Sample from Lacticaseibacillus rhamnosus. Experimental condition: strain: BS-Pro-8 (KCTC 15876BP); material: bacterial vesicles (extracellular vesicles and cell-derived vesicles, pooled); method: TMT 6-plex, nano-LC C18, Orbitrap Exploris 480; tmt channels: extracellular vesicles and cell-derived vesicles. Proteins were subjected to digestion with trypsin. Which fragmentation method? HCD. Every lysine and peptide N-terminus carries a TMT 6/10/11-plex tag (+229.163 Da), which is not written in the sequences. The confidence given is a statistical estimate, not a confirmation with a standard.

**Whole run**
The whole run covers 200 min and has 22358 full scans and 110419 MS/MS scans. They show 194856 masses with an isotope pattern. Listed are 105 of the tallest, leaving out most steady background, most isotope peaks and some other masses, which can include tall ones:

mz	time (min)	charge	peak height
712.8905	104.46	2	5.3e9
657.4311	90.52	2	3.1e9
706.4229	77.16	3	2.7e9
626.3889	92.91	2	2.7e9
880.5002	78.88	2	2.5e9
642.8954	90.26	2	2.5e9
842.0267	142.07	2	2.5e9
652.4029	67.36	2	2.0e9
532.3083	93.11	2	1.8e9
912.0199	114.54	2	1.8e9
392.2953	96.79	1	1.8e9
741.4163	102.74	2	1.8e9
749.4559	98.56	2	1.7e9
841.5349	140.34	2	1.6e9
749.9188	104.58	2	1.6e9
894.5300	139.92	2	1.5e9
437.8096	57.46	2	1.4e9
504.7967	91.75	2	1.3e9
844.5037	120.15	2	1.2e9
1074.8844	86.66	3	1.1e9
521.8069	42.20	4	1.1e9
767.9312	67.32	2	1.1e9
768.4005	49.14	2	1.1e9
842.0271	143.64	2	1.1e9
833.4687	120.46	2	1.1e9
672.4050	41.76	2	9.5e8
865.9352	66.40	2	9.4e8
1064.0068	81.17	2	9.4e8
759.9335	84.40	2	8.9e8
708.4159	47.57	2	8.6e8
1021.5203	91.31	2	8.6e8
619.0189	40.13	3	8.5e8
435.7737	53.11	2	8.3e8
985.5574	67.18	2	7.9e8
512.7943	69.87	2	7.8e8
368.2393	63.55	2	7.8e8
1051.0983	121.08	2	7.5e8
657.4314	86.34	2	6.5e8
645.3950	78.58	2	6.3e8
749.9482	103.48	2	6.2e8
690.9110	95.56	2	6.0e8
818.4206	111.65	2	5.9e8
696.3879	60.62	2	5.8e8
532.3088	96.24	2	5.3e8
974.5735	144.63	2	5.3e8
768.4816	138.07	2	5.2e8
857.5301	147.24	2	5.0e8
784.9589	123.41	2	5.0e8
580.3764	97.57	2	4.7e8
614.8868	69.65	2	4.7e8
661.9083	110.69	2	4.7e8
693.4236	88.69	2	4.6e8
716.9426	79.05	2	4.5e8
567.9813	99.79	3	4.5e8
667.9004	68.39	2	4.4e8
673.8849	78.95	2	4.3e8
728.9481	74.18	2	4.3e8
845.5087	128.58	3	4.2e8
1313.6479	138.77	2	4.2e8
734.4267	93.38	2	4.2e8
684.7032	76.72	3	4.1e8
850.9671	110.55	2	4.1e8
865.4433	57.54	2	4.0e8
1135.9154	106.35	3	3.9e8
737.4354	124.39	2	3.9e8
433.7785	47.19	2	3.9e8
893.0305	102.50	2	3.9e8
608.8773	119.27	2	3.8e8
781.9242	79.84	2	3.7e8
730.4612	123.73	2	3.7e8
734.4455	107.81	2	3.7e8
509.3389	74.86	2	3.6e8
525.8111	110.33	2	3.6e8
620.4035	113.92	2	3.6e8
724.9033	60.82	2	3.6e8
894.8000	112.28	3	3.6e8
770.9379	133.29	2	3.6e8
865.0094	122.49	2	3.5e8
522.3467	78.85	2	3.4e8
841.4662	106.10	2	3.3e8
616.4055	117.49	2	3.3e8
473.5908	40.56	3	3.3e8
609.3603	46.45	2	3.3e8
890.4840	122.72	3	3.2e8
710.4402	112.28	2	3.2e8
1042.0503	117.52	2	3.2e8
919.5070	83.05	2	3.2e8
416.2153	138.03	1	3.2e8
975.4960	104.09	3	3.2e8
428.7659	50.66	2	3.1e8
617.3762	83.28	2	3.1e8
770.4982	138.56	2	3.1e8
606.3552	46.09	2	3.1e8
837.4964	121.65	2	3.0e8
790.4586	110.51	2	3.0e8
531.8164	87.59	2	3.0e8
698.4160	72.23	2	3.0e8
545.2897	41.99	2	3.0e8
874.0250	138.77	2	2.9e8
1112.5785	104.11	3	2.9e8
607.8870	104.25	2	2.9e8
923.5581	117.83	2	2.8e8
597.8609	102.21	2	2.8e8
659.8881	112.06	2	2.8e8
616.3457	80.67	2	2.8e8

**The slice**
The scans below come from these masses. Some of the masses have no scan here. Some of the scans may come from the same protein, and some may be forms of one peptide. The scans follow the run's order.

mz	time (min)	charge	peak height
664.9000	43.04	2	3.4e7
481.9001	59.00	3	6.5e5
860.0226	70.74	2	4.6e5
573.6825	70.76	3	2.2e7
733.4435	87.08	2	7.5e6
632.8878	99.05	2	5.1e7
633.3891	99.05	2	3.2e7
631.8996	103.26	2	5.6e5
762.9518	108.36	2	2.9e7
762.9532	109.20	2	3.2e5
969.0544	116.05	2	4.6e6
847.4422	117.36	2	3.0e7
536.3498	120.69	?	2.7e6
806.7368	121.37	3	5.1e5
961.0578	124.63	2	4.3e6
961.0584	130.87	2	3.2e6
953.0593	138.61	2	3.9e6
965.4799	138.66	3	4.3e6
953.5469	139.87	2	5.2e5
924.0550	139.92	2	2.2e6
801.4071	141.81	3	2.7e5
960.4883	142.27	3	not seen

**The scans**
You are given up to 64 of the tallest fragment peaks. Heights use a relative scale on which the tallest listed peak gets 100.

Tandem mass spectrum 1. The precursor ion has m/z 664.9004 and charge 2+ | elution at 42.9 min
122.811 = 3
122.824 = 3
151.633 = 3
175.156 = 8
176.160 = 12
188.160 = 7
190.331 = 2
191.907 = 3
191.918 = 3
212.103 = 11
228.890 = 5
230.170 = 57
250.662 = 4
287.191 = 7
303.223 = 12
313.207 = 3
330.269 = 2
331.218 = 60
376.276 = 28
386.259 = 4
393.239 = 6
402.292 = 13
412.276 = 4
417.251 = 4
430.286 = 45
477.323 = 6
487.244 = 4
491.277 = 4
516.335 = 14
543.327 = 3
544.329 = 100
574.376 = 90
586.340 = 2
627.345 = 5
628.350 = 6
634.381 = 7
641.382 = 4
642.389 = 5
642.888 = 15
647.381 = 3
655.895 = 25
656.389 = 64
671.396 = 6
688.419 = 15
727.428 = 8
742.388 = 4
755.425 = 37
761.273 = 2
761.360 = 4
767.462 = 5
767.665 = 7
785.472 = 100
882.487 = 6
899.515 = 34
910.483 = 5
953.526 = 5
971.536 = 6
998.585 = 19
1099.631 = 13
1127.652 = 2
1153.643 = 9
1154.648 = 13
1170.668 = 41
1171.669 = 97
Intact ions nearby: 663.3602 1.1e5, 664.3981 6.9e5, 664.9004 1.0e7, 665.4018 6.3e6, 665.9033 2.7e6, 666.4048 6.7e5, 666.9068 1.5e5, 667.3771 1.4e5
Ion assignments:
212.103 int. NP
230.170 cleaved tag
303.223 a_1
331.218 b_1
376.276 y_1
393.239 y_5^2+
402.292 a_2
412.276 b_2-H2O
430.286 b_2
477.323 y_2
491.277 y_7-NH3^2+
516.335 a_3
544.329 b_3
574.376 y_3
641.382 b_4
655.895 prec-H2O^2+
656.389 prec-NH3^2+
671.396 y_4-NH3
688.419 y_4
727.428 a_5
755.425 b_5
767.462 y_5-H2O
785.472 y_5
882.487 y_6-NH3
899.515 y_6
953.526 b_7
998.585 y_7
Best hit: TVNPNPTK, probability 99%
From: Aminopeptidase P family protein (BWR10_03715, A0A508Z696)

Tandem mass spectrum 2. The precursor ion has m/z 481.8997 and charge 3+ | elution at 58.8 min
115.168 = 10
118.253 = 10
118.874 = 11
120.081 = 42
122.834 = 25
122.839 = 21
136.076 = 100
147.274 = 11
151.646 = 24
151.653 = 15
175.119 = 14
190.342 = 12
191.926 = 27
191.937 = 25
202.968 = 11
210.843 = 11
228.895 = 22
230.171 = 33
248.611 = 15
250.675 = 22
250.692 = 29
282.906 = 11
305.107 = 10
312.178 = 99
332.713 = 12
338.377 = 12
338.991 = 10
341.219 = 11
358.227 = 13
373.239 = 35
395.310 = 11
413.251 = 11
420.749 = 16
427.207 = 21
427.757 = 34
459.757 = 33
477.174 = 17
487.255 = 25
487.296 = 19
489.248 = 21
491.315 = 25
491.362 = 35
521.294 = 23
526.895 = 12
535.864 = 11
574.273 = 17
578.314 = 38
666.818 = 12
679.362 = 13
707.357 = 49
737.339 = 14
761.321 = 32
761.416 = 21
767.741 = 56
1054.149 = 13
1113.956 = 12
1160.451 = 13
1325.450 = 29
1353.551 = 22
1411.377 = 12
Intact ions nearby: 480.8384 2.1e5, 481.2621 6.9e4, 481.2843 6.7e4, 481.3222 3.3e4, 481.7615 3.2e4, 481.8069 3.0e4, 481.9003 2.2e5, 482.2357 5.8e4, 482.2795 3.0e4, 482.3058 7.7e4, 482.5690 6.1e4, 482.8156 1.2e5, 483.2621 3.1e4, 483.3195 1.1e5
Ion assignments:
120.081 imm(F)
136.076 imm(Y)
175.119 y_1
230.171 cleaved tag
312.178 y_2
358.227 b_2
427.207 y_3
521.294 b_3
574.273 y_4
578.314 b_4
679.362 a_5
707.357 b_5
737.339 y_5
Best hit: AGYGEYFN(deam)HR, probability 99%
From: Aminopeptidase P family protein (BWR10_03715, A0A508Z696)

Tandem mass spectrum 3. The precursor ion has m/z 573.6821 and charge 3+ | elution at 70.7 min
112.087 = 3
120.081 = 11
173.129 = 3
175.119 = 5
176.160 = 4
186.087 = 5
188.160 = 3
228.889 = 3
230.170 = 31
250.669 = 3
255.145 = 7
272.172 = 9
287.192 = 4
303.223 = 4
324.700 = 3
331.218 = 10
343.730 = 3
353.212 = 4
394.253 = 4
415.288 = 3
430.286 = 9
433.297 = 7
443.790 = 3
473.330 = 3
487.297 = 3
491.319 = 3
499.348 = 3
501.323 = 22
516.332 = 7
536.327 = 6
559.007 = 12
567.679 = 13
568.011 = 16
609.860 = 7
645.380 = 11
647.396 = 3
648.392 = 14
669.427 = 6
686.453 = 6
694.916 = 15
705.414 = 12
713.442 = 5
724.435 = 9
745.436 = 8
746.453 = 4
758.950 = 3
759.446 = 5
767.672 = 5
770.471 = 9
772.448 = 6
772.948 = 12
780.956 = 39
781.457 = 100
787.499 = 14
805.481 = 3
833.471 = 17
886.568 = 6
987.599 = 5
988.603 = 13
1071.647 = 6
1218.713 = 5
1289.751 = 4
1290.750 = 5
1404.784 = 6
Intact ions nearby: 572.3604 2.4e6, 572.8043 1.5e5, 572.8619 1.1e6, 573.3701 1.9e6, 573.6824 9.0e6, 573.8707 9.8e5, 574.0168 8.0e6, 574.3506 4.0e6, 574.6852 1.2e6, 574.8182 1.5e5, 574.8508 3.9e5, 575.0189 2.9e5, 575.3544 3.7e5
Ion assignments:
112.087 imm(R-NH3)
120.081 imm(F)
175.119 y_1
186.087 int. GQ
230.170 cleaved tag
255.145 y_2-NH3
272.172 y_2
303.223 a_1
331.218 b_1
343.730 y_4^2+
394.253 y_5^2+
415.288 int. GK
430.286 b_2
443.790 y_6^2+
473.330 a_3
501.323 b_3
516.332 int. TGK
536.327 y_8^2+
567.679 prec-H2O^3+
568.011 prec-NH3^3+
609.860 y_9^2+
645.380 y_10^2+
648.392 b_4
669.427 y_4-NH3
686.453 y_4
694.916 y_11^2+
705.414 b_5
724.435 b_10^2+
770.471 y_5-NH3
787.499 y_5
805.481 a_6
833.471 b_6
886.568 y_6
1071.647 y_8
1218.713 y_9
1289.751 y_10
1290.750 y_10 isotope
Best hit: TVAFGQVTGKPR, probability 99%
From: Aminopeptidase P family protein (BWR10_03715, A0A508Z696)

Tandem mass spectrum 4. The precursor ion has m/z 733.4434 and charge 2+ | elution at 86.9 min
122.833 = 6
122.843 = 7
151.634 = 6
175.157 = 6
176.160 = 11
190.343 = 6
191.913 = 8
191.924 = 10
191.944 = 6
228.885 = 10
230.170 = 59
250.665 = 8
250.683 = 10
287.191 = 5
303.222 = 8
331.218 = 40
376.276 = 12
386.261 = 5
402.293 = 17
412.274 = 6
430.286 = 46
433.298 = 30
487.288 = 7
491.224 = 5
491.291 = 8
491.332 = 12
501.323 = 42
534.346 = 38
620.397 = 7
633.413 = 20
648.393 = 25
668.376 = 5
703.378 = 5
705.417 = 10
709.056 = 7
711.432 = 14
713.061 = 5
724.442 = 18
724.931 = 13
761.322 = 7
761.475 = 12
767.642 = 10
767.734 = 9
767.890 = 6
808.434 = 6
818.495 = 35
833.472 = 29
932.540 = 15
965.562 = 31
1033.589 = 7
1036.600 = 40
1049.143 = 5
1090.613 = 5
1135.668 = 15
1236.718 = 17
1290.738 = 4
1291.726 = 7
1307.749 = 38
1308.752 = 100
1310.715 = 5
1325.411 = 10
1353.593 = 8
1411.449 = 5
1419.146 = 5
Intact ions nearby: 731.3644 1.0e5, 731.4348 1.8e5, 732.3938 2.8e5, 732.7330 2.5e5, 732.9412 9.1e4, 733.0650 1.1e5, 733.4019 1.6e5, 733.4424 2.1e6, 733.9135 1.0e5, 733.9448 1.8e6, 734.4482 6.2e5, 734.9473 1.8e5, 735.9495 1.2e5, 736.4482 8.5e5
Compared with scan 3, this peptide measures about 253.15 Da lighter. The peaks in common include scan 3's b_1, b_2, b_3, b_4, b_5 and b_6. Moved by the same mass: that scan's y_4 to 433.298 (y_2 here), y_5 to 534.346 (y_3 here), y_6 to 633.413 (y_4 here), y_8 to 818.495 (y_6 here), y_9 to 965.562 (y_7 here).
Ion assignments:
230.170 cleaved tag
303.222 a_1
331.218 b_1
376.276 y_1
402.293 a_2
412.274 b_2-H2O
430.286 b_2
433.298 y_2
501.323 b_3
534.346 y_3
620.397 a_4
633.413 y_4
648.393 b_4
705.417 b_5
724.442 prec-H2O^2+
724.931 prec-NH3^2+
761.475 y_5
818.495 y_6
833.472 b_6
932.540 b_7
965.562 y_7
1033.589 b_8
1036.600 y_8
1090.613 b_9
1135.668 y_9
Best hit: TVAFGQVTGK, probability 99%
From: Aminopeptidase P family protein (BWR10_03715, A0A508Z696)

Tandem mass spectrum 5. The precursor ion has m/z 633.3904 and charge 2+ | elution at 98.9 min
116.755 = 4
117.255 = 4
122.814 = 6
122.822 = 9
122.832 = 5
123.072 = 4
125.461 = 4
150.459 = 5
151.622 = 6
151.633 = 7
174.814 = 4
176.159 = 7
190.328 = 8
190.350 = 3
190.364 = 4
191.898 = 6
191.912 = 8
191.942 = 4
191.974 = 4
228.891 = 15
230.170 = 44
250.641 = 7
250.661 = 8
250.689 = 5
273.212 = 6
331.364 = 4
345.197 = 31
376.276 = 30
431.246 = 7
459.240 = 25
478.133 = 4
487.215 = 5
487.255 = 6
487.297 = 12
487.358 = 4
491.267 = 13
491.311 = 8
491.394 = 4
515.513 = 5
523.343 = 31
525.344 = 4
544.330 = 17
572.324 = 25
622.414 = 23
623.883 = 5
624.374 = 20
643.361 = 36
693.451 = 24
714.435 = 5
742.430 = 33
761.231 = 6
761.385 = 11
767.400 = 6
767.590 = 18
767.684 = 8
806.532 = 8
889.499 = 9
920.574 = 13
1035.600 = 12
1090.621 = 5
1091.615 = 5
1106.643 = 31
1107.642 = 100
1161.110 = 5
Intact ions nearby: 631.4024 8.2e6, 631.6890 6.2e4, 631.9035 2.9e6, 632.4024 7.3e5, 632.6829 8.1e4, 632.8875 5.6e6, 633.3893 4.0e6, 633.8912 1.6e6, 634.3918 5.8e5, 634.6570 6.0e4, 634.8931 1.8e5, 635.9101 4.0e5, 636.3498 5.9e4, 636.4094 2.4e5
Ion assignments:
230.170 cleaved tag
345.197 b_1
376.276 y_1
431.246 a_2
459.240 b_2
523.343 y_2
544.330 a_3
572.324 b_3
622.414 y_3
623.883 prec-H2O^2+
624.374 prec-NH3^2+
643.361 b_4
693.451 y_4
714.435 a_5
742.430 b_5
806.532 y_5
889.499 b_6
920.574 y_6
Best hit: DNLAVFK at M+1, probability 99%
From: Aminopeptidase P family protein (BWR10_03715, A0A508Z696)

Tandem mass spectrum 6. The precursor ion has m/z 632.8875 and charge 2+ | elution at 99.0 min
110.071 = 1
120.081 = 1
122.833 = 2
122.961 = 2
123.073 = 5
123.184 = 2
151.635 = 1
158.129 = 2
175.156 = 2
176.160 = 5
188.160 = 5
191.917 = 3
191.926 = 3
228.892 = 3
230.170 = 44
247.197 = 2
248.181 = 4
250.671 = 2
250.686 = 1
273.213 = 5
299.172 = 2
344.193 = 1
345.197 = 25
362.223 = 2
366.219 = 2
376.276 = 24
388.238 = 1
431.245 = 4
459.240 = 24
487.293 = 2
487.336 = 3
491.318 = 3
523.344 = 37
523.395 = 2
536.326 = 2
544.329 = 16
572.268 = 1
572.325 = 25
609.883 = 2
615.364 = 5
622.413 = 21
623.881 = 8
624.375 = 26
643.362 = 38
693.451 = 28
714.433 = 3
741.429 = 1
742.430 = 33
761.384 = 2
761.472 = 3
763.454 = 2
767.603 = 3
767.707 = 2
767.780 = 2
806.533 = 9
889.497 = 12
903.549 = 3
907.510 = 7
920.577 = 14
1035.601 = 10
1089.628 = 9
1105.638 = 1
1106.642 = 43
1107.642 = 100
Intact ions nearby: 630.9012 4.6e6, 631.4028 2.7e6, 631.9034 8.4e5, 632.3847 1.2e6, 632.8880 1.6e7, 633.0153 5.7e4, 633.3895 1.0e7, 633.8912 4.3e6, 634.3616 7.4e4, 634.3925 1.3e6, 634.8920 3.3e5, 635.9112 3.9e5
Ion assignments:
120.081 imm(F)
230.170 cleaved tag
299.172 int. NLA
345.197 b_1
376.276 y_1
431.245 a_2
459.240 b_2
523.344 y_2
544.329 a_3
572.325 b_3
615.364 a_4
622.413 y_3
623.881 prec-H2O^2+
624.375 prec-NH3^2+
643.362 b_4
693.451 y_4
714.433 a_5
742.430 b_5
806.533 y_5
889.497 b_6
903.549 y_6-NH3
920.577 y_6
Best hit: DNLAVFK, probability 99%
From: Aminopeptidase P family protein (BWR10_03715, A0A508Z696)

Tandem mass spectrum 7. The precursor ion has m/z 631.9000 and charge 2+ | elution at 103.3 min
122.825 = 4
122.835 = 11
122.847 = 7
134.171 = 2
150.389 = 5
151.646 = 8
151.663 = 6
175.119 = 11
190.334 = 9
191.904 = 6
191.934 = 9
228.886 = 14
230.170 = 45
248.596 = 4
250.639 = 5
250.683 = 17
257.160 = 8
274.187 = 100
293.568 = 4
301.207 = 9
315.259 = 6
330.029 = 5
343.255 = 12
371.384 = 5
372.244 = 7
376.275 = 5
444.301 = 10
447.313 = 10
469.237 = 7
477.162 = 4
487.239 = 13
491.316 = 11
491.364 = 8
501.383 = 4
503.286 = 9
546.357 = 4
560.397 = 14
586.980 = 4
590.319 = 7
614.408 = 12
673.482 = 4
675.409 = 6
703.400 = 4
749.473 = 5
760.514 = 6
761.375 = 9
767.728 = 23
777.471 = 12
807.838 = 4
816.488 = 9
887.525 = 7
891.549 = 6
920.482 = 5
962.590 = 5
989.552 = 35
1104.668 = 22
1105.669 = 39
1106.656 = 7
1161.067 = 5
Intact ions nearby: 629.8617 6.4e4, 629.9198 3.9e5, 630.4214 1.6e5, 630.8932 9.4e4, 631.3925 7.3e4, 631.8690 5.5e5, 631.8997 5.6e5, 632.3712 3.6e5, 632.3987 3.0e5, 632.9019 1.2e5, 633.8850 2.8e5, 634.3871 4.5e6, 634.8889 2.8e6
Ion assignments:
230.170 cleaved tag
301.207 b_1
372.244 b_2
376.275 y_1
447.313 y_2
503.286 b_3
560.397 y_3
590.319 b_4
673.482 y_4
675.409 a_5
703.400 b_5
760.514 y_5
816.488 b_6
887.525 b_7
891.549 y_6
962.590 y_7
Best hit: AAMSILAK, probability 99%
From: Cytochrome d ubiquinol oxidase subunit II (cydB, A0A2A5L7U0)

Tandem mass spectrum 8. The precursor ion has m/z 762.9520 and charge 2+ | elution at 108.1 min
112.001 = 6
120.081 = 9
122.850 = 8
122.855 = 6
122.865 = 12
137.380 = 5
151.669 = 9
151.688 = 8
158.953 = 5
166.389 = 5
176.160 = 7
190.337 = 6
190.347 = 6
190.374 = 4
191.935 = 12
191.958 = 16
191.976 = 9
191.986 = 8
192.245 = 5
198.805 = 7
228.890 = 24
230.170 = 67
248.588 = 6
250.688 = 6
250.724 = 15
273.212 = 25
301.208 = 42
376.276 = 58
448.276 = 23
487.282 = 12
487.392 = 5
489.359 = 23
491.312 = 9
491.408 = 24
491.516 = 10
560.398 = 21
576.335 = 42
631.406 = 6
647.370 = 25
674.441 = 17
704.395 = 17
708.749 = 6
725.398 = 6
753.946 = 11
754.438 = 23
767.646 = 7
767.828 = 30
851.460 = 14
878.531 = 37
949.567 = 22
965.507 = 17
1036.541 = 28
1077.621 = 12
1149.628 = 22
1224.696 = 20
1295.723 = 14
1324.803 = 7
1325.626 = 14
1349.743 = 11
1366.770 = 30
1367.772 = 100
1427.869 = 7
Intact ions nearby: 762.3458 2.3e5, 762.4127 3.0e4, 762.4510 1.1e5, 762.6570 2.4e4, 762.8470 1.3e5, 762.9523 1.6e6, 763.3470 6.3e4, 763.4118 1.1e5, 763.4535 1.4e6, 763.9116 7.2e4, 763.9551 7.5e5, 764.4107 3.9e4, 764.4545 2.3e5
Ion assignments:
120.081 imm(F)
230.170 cleaved tag
273.212 a_1
301.208 b_1
376.276 y_1
448.276 b_2
489.359 y_2
560.398 y_3
576.335 b_3
647.370 b_4
674.441 y_4
704.395 b_5
753.946 prec-H2O^2+
754.438 prec-NH3^2+
851.460 b_6
878.531 y_6
949.567 y_7
965.507 b_7
1036.541 b_8
1077.621 y_8
1149.628 b_9
1224.696 y_9
Best hit: AFQAGFNAIK, probability 99%
From: Aminopeptidase P family protein (BWR10_03715, A0A508Z696)

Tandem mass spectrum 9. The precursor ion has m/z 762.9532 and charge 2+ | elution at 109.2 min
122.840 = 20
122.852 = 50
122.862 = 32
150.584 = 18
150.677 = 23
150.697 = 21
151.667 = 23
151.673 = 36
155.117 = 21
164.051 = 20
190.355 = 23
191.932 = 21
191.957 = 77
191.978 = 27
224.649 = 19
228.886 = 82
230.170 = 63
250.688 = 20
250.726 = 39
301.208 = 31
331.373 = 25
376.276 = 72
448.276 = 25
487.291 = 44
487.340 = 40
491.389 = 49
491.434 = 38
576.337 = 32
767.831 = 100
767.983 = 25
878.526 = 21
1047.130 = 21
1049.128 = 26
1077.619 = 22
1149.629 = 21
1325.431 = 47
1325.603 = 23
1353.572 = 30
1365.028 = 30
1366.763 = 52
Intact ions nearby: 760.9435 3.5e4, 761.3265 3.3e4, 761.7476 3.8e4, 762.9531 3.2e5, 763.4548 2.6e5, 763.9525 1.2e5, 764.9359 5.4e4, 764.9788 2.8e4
The same precursor as scan 8. The peaks in common include that scan's b_1, b_2, b_3, b_9, y_1, y_6 and y_8.
Ion assignments:
230.170 cleaved tag
301.208 b_1
376.276 y_1
448.276 b_2
576.337 b_3
878.526 y_6
1077.619 y_8
1149.629 b_9
Best hit: AFQAGFNAIK, probability 95%
From: Aminopeptidase P family protein (BWR10_03715, A0A508Z696)

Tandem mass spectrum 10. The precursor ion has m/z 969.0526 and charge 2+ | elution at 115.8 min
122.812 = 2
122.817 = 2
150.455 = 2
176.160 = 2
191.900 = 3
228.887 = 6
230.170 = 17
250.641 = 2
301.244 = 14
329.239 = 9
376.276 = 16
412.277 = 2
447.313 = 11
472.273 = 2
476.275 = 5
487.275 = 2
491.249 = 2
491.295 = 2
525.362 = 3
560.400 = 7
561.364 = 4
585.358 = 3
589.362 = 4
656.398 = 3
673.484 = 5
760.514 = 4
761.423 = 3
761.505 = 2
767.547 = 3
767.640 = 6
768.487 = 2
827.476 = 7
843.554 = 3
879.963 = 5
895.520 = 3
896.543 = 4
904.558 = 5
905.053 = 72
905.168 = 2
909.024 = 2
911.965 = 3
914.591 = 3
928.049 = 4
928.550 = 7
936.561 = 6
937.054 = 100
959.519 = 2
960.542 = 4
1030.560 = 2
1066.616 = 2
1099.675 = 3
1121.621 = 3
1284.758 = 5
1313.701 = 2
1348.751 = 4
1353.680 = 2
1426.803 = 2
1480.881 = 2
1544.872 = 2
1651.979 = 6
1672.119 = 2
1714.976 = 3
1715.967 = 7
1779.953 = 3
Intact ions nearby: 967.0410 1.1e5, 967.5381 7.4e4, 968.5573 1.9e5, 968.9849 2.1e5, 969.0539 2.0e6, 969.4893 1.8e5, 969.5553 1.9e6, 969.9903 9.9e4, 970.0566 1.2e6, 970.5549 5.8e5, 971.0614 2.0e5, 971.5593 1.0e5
Compared with scan 7, the neutral mass is about 674.31 Da heavier. The peaks in common include that scan's y_1, y_2, y_3, y_4 and y_5.
Ion assignments:
230.170 cleaved tag
301.244 a_1
329.239 b_1
376.276 y_1
412.277 b_2-CH4SO
447.313 y_2
476.275 b_2
525.362 b_3-CH4SO
560.400 y_3
561.364 a_3
589.362 b_3
673.484 y_4
760.514 y_5
843.554 y_6-CH4SO
895.520 b_7-CH4SO
914.591 y_7-CH4SO
937.054 prec-CH4SO^2+
959.519 b_7
960.542 prec-NH3^2+
1030.560 b_8
1099.675 y_9-CH4SO
1284.758 y_11-CH4SO
1348.751 y_11
1426.803 b_12-CH4SO
1544.872 y_13-CH4SO
Best hit: VM(ox)IGQNAAM(ox)SILAK, probability 99%
From: Cytochrome d ubiquinol oxidase subunit II (cydB, A0A2A5L7U0)

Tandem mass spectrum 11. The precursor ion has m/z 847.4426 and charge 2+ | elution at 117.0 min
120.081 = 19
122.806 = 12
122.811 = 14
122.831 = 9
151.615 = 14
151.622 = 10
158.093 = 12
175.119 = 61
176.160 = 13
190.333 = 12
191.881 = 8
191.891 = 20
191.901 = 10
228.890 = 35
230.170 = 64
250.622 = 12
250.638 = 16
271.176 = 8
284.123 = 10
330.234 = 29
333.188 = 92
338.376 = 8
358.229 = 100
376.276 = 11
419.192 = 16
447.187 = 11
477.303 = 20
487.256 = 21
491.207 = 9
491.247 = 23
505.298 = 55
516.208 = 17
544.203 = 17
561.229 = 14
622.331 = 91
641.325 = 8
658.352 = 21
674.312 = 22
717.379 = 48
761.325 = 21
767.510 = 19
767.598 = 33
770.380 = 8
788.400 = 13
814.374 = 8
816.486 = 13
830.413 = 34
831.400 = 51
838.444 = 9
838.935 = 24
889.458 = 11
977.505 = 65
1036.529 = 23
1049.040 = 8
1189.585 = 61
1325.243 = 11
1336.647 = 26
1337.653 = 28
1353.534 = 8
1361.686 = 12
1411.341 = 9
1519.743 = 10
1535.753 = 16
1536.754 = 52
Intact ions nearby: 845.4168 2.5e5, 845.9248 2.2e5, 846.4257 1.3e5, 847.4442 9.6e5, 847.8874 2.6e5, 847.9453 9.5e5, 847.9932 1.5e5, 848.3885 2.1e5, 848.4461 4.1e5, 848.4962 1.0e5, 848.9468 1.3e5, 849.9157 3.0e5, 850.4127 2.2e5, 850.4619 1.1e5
Ion assignments:
120.081 imm(F)
158.093 y_1-NH3
175.119 y_1
230.170 cleaved tag
284.123 int. PDA
330.234 a_1
333.188 y_3
358.229 b_1
477.303 a_2
505.298 b_2
641.325 y_6-NH3
658.352 y_6
717.379 b_4
838.935 prec-NH3^2+
889.458 b_6
977.505 y_9
1036.529 b_7
1189.585 y_11
1336.647 y_12
1337.653 y_12 isotope
1361.686 b_10
Best hit: QFPDATFPIDASR, probability 99%
From: Aminopeptidase P family protein (BWR10_03715, A0A508Z696)

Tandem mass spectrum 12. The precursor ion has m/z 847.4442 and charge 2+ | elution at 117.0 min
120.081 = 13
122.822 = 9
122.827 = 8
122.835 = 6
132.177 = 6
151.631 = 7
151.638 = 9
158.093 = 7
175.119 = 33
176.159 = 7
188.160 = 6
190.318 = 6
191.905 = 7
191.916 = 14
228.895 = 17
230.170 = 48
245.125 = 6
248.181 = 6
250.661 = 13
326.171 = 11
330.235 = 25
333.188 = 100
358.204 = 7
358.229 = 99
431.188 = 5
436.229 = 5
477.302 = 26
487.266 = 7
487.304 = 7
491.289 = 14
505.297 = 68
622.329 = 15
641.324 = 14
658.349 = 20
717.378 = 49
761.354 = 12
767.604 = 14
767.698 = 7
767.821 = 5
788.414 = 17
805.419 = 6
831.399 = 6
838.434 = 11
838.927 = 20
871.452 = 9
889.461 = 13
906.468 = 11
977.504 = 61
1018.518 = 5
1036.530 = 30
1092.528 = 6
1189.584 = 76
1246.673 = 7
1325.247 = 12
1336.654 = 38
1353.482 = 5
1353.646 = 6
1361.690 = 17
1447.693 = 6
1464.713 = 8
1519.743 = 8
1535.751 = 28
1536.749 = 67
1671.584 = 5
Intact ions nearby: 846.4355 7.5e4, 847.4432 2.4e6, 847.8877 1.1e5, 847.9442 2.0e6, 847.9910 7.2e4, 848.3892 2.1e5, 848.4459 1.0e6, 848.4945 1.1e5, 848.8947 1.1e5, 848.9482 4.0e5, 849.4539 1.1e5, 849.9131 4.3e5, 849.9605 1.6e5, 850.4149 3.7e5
The same precursor as scan 11 and at about the same time. Shared peaks include that scan's b_7, b_10, y_1, y_3, y_6, y_9, y_11 and y_12.
Ion assignments:
120.081 imm(F)
158.093 y_1-NH3
175.119 y_1
230.170 cleaved tag
245.125 y_2-NH3
326.171 int. PID
330.235 a_1
333.188 y_3
358.229 b_1
431.188 y_4-NH3
477.302 a_2
505.297 b_2
641.324 y_6-NH3
658.349 y_6
717.378 b_4
788.414 b_5
805.419 y_7
838.434 prec-H2O^2+
838.927 prec-NH3^2+
871.452 b_6-H2O
889.461 b_6
906.468 y_8
977.504 y_9
1018.518 b_7-H2O
1036.530 b_7
1092.528 y_10
1189.584 y_11
1246.673 b_9
1336.654 y_12
1361.690 b_10
Best hit: QFPDATFPIDASR, probability 99%
From: Aminopeptidase P family protein (BWR10_03715, A0A508Z696)

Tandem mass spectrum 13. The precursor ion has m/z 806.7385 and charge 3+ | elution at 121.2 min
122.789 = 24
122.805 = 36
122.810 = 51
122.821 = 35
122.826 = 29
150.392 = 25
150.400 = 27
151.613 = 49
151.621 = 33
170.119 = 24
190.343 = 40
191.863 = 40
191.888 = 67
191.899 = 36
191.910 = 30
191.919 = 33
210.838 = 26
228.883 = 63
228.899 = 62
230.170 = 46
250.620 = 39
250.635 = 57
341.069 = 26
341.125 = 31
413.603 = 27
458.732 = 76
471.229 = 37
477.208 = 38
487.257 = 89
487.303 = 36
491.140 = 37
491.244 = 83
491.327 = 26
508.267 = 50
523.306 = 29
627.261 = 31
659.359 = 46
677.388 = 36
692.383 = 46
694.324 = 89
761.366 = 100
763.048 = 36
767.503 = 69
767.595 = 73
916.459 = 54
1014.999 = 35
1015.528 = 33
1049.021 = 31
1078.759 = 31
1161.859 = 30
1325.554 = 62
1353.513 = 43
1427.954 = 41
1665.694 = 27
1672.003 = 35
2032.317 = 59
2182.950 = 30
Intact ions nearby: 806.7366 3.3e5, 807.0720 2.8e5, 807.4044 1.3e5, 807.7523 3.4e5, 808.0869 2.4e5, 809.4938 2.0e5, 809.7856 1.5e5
Ion assignments:
230.170 cleaved tag
523.306 y_2
659.359 b_5
677.388 y_4-CH4SO
916.459 b_7
1015.528 b_8
Best hit: AGATEQEVAAEIDYAM(ox)M(ox)K, probability 60%; else another sequence or form, probability 40%
From: Aminopeptidase P family protein (BWR10_03715, A0A508Z696), if the peptide is right

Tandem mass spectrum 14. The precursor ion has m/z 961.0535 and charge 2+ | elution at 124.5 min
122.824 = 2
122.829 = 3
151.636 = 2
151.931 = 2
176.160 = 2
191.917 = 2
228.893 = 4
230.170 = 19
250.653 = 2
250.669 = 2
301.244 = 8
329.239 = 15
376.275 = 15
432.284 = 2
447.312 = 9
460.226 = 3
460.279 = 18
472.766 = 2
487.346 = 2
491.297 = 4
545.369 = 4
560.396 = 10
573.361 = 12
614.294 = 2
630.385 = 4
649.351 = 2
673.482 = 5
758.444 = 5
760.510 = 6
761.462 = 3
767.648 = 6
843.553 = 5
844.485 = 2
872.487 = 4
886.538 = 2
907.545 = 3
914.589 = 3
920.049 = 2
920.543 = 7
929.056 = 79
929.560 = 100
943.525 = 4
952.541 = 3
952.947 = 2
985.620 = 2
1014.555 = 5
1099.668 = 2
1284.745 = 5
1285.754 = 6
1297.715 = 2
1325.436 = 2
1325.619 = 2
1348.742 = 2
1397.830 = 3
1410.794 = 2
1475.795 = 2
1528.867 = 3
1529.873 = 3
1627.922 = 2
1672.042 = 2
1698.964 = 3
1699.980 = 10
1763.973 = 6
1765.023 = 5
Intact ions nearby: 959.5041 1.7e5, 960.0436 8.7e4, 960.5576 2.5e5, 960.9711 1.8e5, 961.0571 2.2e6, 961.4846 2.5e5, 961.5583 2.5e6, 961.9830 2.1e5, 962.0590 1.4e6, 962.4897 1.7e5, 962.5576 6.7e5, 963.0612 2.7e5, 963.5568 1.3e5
Compared with scan 10, the neutral mass is about 16.00 Da lighter. Recurring here: scan 10's b_1, y_1, y_2, y_3, y_4, y_5 and y_11. Shifted by that mass: that scan's b_2 to 460.279, b_3 to 573.361, b_7 to 943.525, b_8 to 1014.555.
Ion assignments:
230.170 cleaved tag
301.244 a_1
329.239 b_1
376.275 y_1
432.284 a_2
447.312 y_2
460.279 b_2
545.369 a_3
560.396 y_3
573.361 b_3
630.385 b_4
673.482 y_4
758.444 b_5
760.510 y_5
843.553 y_6-CH4SO
844.485 a_6
872.487 b_6
907.545 y_6
914.589 y_7-CH4SO
929.056 prec-CH4SO^2+
929.560 prec-CH4SO^2+ isotope
943.525 b_7
952.541 prec-NH3^2+
985.620 y_8-CH4SO
1014.555 b_8
1099.668 y_9-CH4SO
1284.745 y_11-CH4SO
1285.754 y_11-CH4SO isotope
1297.715 b_11-CH4SO
1348.742 y_11
1397.830 y_12-CH4SO
1410.794 b_12-CH4SO
1528.867 y_13-CH4SO
1529.873 y_13-CH4SO isotope
Best hit: VMIGQNAAM(ox)SILAK, probability 99%
From: Cytochrome d ubiquinol oxidase subunit II (cydB, A0A2A5L7U0)

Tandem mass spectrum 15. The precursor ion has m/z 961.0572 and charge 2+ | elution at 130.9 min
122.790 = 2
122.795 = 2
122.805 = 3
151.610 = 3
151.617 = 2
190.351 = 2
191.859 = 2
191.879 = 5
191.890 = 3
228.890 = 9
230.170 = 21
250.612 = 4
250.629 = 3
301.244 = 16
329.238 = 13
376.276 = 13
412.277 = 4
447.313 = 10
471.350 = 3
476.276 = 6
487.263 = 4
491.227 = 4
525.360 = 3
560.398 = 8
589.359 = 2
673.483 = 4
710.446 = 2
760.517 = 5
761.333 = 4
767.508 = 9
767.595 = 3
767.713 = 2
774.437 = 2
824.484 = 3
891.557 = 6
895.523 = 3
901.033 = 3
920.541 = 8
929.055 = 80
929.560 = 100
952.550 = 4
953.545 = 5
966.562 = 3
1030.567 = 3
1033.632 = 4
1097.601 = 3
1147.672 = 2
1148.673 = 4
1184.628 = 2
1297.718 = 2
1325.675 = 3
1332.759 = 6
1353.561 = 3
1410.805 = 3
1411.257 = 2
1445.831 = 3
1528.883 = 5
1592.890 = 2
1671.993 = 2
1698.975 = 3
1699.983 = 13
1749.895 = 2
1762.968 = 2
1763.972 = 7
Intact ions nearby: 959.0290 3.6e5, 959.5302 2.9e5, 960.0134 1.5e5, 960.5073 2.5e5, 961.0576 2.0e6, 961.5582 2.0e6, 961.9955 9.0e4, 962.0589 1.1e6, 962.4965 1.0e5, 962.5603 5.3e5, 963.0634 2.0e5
The same precursor as scan 14, but 6 min later. A modification may sit on another residue here, which would move the fragments between the two sites. Recurring here: that scan's b_1, y_1, y_2, y_3, y_4 and y_5.
Ion assignments:
230.170 cleaved tag
301.244 a_1
329.238 b_1
376.276 y_1
412.277 b_2-CH4SO
447.313 y_2
476.276 b_2
525.360 b_3-CH4SO
560.398 y_3
589.359 b_3
673.483 y_4
710.446 b_5-CH4SO
760.517 y_5
774.437 b_5
824.484 b_6-CH4SO
891.557 y_6
895.523 b_7-CH4SO
929.055 prec-CH4SO^2+
929.560 prec-CH4SO^2+ isotope
952.550 prec-NH3^2+
966.562 b_8-CH4SO
1030.567 b_8
1033.632 y_8
1097.601 b_9-CH4SO
1147.672 y_9
1184.628 b_10-CH4SO
1297.718 b_11-CH4SO
1332.759 y_11
1410.805 b_12-CH4SO
1445.831 y_12
1528.883 y_13-CH4SO
1592.890 y_13
Best hit: VM(ox)IGQNAAMSILAK, probability 99%
From: Cytochrome d ubiquinol oxidase subunit II (cydB, A0A2A5L7U0)

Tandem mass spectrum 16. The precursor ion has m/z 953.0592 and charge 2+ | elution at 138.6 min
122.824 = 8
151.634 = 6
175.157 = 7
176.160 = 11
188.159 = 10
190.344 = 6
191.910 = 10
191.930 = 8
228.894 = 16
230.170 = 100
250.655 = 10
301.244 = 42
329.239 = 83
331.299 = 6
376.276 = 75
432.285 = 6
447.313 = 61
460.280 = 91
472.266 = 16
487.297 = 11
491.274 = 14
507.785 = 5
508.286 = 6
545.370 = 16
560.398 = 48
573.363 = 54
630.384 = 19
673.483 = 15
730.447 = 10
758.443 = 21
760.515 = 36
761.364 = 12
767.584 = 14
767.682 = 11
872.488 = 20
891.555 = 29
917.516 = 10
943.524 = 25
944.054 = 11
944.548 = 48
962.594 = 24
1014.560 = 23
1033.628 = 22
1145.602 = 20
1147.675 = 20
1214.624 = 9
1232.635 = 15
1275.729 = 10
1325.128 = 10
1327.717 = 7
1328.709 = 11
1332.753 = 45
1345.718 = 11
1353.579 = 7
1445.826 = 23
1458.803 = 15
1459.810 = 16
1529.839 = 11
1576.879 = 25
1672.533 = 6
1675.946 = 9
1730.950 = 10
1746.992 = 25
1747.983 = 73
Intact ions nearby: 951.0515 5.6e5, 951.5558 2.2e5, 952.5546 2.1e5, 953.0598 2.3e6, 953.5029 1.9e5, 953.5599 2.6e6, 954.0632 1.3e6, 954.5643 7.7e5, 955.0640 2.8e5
Relative to scan 14, the neutral mass is about 15.99 Da lighter. Recurring here: that scan's b_6, b_7, b_8, y_1, y_2, y_3, y_4 and y_5. Moved by the same mass: that scan's y_6 to 891.555, y_11 to 1332.753.
Ion assignments:
230.170 cleaved tag
301.244 a_1
329.239 b_1
376.276 y_1
432.285 a_2
447.313 y_2
460.280 b_2
545.370 a_3
560.398 y_3
573.363 b_3
630.384 b_4
673.483 y_4
730.447 a_5
758.443 b_5
760.515 y_5
872.488 b_6
891.555 y_6
943.524 b_7
944.054 prec-H2O^2+
944.548 prec-NH3^2+
962.594 y_7
1014.560 b_8
1033.628 y_8
1145.602 b_9
1147.675 y_9
1214.624 b_10-H2O
1232.635 b_10
1275.729 y_10
1327.717 b_11-H2O
1332.753 y_11
1345.718 b_11
1445.826 y_12
1458.803 b_12
1459.810 b_12 isotope
1529.839 b_13
1576.879 y_13
Best hit: VMIGQNAAMSILAK, probability 99%
From: Cytochrome d ubiquinol oxidase subunit II (cydB, A0A2A5L7U0)

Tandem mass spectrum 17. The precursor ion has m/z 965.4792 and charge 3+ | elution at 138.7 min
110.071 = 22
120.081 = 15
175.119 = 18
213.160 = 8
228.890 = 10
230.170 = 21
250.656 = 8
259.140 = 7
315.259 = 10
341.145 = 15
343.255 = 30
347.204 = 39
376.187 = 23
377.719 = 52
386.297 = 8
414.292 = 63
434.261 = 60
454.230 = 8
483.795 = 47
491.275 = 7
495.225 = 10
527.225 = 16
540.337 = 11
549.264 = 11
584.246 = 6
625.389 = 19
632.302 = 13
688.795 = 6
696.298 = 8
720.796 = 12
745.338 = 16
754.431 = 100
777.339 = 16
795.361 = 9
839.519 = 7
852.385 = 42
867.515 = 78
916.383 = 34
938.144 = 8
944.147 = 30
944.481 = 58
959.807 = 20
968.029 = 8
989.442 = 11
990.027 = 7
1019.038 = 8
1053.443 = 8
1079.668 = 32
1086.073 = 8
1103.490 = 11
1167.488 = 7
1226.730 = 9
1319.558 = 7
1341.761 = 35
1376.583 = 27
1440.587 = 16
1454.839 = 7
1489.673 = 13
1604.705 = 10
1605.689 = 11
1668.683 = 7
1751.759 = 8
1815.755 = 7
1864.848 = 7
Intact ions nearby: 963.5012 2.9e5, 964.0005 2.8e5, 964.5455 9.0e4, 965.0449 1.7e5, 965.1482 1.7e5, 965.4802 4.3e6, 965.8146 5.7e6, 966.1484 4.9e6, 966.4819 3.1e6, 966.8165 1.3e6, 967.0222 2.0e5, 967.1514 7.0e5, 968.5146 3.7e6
Ion assignments:
110.071 imm(H)
120.081 imm(F)
175.119 y_1
213.160 int. LV
230.170 cleaved tag
259.140 y_2-NH3
315.259 a_1
341.145 int. PNE
343.255 b_1
347.204 y_3
376.187 int. LFD
386.297 a_2
414.292 b_2
454.230 int. PNEL
495.225 y_9-CH4SO^2+
527.225 y_9^2+
549.264 y_5
584.246 y_10^2+
625.389 b_4
632.302 y_6-CH4SO
688.795 y_13-CH4SO^2+
696.298 y_6
720.796 y_13^2+
745.338 y_14-CH4SO^2+
754.431 b_5
777.339 y_14^2+
795.361 y_21^3+
839.519 a_6
852.385 y_8-CH4SO
867.515 b_6
916.383 y_8
944.147 prec-CH4SO^3+
944.481 prec-CH4SO^3+ isotope
959.807 prec-NH3^3+
989.442 y_9-CH4SO
990.027 b_16^2+
1053.443 y_9
1079.668 b_8
1103.490 y_10-CH4SO
1167.488 y_10
1226.730 b_9
1319.558 y_12-CH4SO
1341.761 b_10
1376.583 y_13-CH4SO
1440.587 y_13
1454.839 b_11
1489.673 y_14-CH4SO
1604.705 y_15-CH4SO
1668.683 y_15
1751.759 y_16-CH4SO
1815.755 y_16
1864.848 y_17-CH4SO
Best hit: LAPNELVLFDLGTDNHGYM(ox)SDATR, probability 99%
From: Aminopeptidase P family protein (BWR10_03715, A0A508Z696)

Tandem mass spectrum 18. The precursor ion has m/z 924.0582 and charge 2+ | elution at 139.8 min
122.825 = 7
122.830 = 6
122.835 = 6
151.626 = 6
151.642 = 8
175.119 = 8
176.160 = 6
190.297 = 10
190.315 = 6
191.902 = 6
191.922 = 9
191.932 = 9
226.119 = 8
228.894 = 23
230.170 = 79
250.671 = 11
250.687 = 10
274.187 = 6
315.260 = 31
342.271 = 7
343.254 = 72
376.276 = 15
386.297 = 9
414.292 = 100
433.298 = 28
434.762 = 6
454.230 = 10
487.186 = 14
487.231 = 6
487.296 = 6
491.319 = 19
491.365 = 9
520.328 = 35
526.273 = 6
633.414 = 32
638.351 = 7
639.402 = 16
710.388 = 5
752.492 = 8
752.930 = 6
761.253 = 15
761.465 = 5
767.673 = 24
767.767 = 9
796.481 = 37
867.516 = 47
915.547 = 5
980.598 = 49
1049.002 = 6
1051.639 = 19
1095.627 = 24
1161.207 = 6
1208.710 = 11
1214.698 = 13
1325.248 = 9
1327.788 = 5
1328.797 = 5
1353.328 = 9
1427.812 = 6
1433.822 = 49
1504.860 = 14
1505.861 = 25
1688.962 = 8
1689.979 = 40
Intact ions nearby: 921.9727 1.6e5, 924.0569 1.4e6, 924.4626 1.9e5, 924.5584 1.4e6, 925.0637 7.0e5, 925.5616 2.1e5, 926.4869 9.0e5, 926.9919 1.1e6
Ion assignments:
226.119 int. PQ
230.170 cleaved tag
315.260 a_1
343.254 b_1
376.276 y_1
386.297 a_2
414.292 b_2
433.298 y_2
454.230 int. PQID
520.328 y_3
633.414 y_4
638.351 int. PQIDLA
639.402 b_4
752.492 b_5
752.930 y_12^2+
796.481 y_5
867.516 b_6
915.547 prec-NH3^2+
980.598 b_7
1051.639 b_8
1095.627 y_8
1208.710 y_9
1214.698 b_9
1327.788 b_10
1328.797 b_10 isotope
1433.822 y_11
1504.860 y_12
1505.861 y_12 isotope
Best hit: IAPQIDLAYLSGK, probability 99%
From: Sugar kinase (BWR10_09960, A0AAX0K3I1)

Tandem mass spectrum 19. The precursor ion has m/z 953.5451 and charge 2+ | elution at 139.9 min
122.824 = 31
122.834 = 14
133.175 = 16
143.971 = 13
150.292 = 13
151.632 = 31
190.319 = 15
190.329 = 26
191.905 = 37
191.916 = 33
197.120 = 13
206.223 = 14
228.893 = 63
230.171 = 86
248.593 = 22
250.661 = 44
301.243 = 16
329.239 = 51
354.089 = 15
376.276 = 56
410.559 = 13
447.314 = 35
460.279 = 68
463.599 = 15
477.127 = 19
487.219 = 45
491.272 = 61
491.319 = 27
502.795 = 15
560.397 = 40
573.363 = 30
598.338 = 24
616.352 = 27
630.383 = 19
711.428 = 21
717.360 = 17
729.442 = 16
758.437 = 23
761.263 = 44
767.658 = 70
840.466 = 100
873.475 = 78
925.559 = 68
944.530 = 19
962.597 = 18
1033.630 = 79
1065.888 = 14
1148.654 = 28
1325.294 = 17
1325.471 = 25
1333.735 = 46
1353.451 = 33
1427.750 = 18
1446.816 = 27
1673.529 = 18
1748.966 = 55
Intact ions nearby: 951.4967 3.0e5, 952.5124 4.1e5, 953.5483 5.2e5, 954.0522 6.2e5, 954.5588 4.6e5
Relative to scan 16, this peptide measures about 0.97 Da heavier. Shared peaks include that scan's b_3, b_4, b_5, y_1, y_2, y_3, y_7 and y_8. Moved by the same mass: that scan's b_6 to 873.475, y_9 to 1148.654, y_11 to 1333.735, y_12 to 1446.816.
Ion assignments:
230.171 cleaved tag
301.243 a_1
329.239 b_1
376.276 y_1
447.314 y_2
460.279 b_2
560.397 y_3
573.363 b_3
630.383 b_4
758.437 b_5
873.475 b_6
962.597 y_7
1033.630 y_8
1148.654 y_9
1333.735 y_11
1446.816 y_12
Best hit: VMIGQN(deam)AAMSILAK, probability 99%
From: Cytochrome d ubiquinol oxidase subunit II (cydB, A0A2A5L7U0)

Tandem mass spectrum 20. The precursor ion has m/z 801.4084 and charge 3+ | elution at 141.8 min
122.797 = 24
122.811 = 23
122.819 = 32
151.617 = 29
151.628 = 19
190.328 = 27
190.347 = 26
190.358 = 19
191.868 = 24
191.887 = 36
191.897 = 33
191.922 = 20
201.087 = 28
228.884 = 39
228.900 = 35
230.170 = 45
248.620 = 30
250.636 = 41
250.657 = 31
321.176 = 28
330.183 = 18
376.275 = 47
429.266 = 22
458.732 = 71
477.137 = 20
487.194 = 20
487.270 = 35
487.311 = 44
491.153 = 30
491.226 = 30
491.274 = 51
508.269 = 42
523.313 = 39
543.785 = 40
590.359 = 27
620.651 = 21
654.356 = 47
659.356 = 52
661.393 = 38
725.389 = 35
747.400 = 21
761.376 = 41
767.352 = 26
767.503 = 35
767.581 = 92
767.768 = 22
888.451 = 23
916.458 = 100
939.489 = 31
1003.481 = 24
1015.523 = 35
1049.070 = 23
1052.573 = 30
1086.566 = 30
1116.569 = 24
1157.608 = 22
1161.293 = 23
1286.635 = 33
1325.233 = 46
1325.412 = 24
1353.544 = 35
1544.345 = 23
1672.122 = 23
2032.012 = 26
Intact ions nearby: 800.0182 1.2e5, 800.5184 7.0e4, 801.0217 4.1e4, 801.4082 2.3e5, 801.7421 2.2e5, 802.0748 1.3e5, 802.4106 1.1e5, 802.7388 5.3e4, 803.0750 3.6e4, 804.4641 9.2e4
Ion assignments:
230.170 cleaved tag
376.275 y_1
429.266 b_3
523.313 y_2
654.356 y_3
659.356 b_5
661.393 y_4-CH4SO
725.389 y_4
888.451 y_5
916.458 b_7
1003.481 y_6
1015.523 b_8
1086.566 b_9
1116.569 y_7
1157.608 b_10
1286.635 b_11
Best hit: AGATEQEVAAEIDYAMM(ox)K, probability 98%
From: Aminopeptidase P family protein (BWR10_03715, A0A508Z696)

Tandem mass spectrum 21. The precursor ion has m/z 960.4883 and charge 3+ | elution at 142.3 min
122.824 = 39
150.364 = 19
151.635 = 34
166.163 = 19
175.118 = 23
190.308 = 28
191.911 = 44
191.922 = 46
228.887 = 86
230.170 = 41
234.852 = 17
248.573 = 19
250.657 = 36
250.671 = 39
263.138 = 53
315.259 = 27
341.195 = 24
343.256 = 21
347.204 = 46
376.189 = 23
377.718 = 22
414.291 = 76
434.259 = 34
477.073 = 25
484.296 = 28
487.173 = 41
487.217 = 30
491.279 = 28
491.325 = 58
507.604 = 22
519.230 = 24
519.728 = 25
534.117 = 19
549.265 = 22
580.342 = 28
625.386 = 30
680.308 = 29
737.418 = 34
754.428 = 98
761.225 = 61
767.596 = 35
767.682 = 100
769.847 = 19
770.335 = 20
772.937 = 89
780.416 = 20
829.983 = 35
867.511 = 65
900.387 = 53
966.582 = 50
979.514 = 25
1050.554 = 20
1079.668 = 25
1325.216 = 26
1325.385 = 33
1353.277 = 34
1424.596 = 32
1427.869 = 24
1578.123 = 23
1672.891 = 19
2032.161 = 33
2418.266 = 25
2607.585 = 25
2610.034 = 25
Ion assignments:
175.118 y_1
230.170 cleaved tag
315.259 a_1
343.256 b_1
347.204 y_3
376.189 int. LFD
414.291 b_2
519.230 y_9^2+
519.728 y_9^2+ isotope
549.265 y_5
625.386 b_4
680.308 y_6
754.428 b_5
867.511 b_6
900.387 y_8
966.582 b_7
1079.668 b_8
1424.596 y_13
Best hit: LAPNELVLFDLGTDNHGYMSDATR at M+1, probability 98%
From: Aminopeptidase P family protein (BWR10_03715, A0A508Z696)

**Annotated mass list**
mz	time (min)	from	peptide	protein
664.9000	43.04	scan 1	TVNPNPTK	Aminopeptidase P family protein (A0A508Z696)
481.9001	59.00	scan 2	AGYGEYFN(deam)HR	Aminopeptidase P family protein (A0A508Z696)
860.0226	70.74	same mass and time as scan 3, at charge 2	TVAFGQVTGKPR	Aminopeptidase P family protein (A0A508Z696)
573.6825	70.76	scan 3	TVAFGQVTGKPR	Aminopeptidase P family protein (A0A508Z696)
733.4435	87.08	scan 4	TVAFGQVTGK	Aminopeptidase P family protein (A0A508Z696)
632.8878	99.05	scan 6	DNLAVFK	Aminopeptidase P family protein (A0A508Z696)
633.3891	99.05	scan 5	DNLAVFK at M+1	Aminopeptidase P family protein (A0A508Z696)
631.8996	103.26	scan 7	AAMSILAK	cydB
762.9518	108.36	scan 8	AFQAGFNAIK	Aminopeptidase P family protein (A0A508Z696)
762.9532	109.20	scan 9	AFQAGFNAIK	Aminopeptidase P family protein (A0A508Z696)
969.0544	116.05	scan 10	VM(ox)IGQNAAM(ox)SILAK	cydB
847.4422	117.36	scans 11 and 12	QFPDATFPIDASR	Aminopeptidase P family protein (A0A508Z696)
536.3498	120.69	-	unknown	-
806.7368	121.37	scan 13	AGATEQEVAAEIDYAM(ox)M(ox)K (uncertain)	Aminopeptidase P family protein (A0A508Z696), if the peptide is right
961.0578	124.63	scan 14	VMIGQNAAM(ox)SILAK	cydB
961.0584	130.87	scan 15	VM(ox)IGQNAAMSILAK	cydB
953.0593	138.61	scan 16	VMIGQNAAMSILAK	cydB
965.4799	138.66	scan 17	LAPNELVLFDLGTDNHGYM(ox)SDATR	Aminopeptidase P family protein (A0A508Z696)
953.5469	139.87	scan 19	VMIGQN(deam)AAMSILAK	cydB
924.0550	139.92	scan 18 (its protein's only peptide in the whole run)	IAPQIDLAYLSGK	Sugar kinase (A0AAX0K3I1) (rests on one peptide)
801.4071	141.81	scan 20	AGATEQEVAAEIDYAMM(ox)K	Aminopeptidase P family protein (A0A508Z696)
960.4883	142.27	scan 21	LAPNELVLFDLGTDNHGYMSDATR at M+1	Aminopeptidase P family protein (A0A508Z696)

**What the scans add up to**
- Scans 1, 2, 3, 4, 5, 6, 8, 9, 11, 12, 17, 20 and 21: 9 peptides of Aminopeptidase P family protein (BWR10_03715, A0A508Z696). These scans cover residues 93-100, 106-112, 119-131, 158-185, 215-250 and 287-296 of its 367 residues. Scan 13 may belong here too.
- Scans 7, 10, 14, 15, 16 and 19: 2 peptides of Cytochrome d ubiquinol oxidase subunit II (cydB, A0A2A5L7U0). These scans cover residues 278-291 of its 337 residues.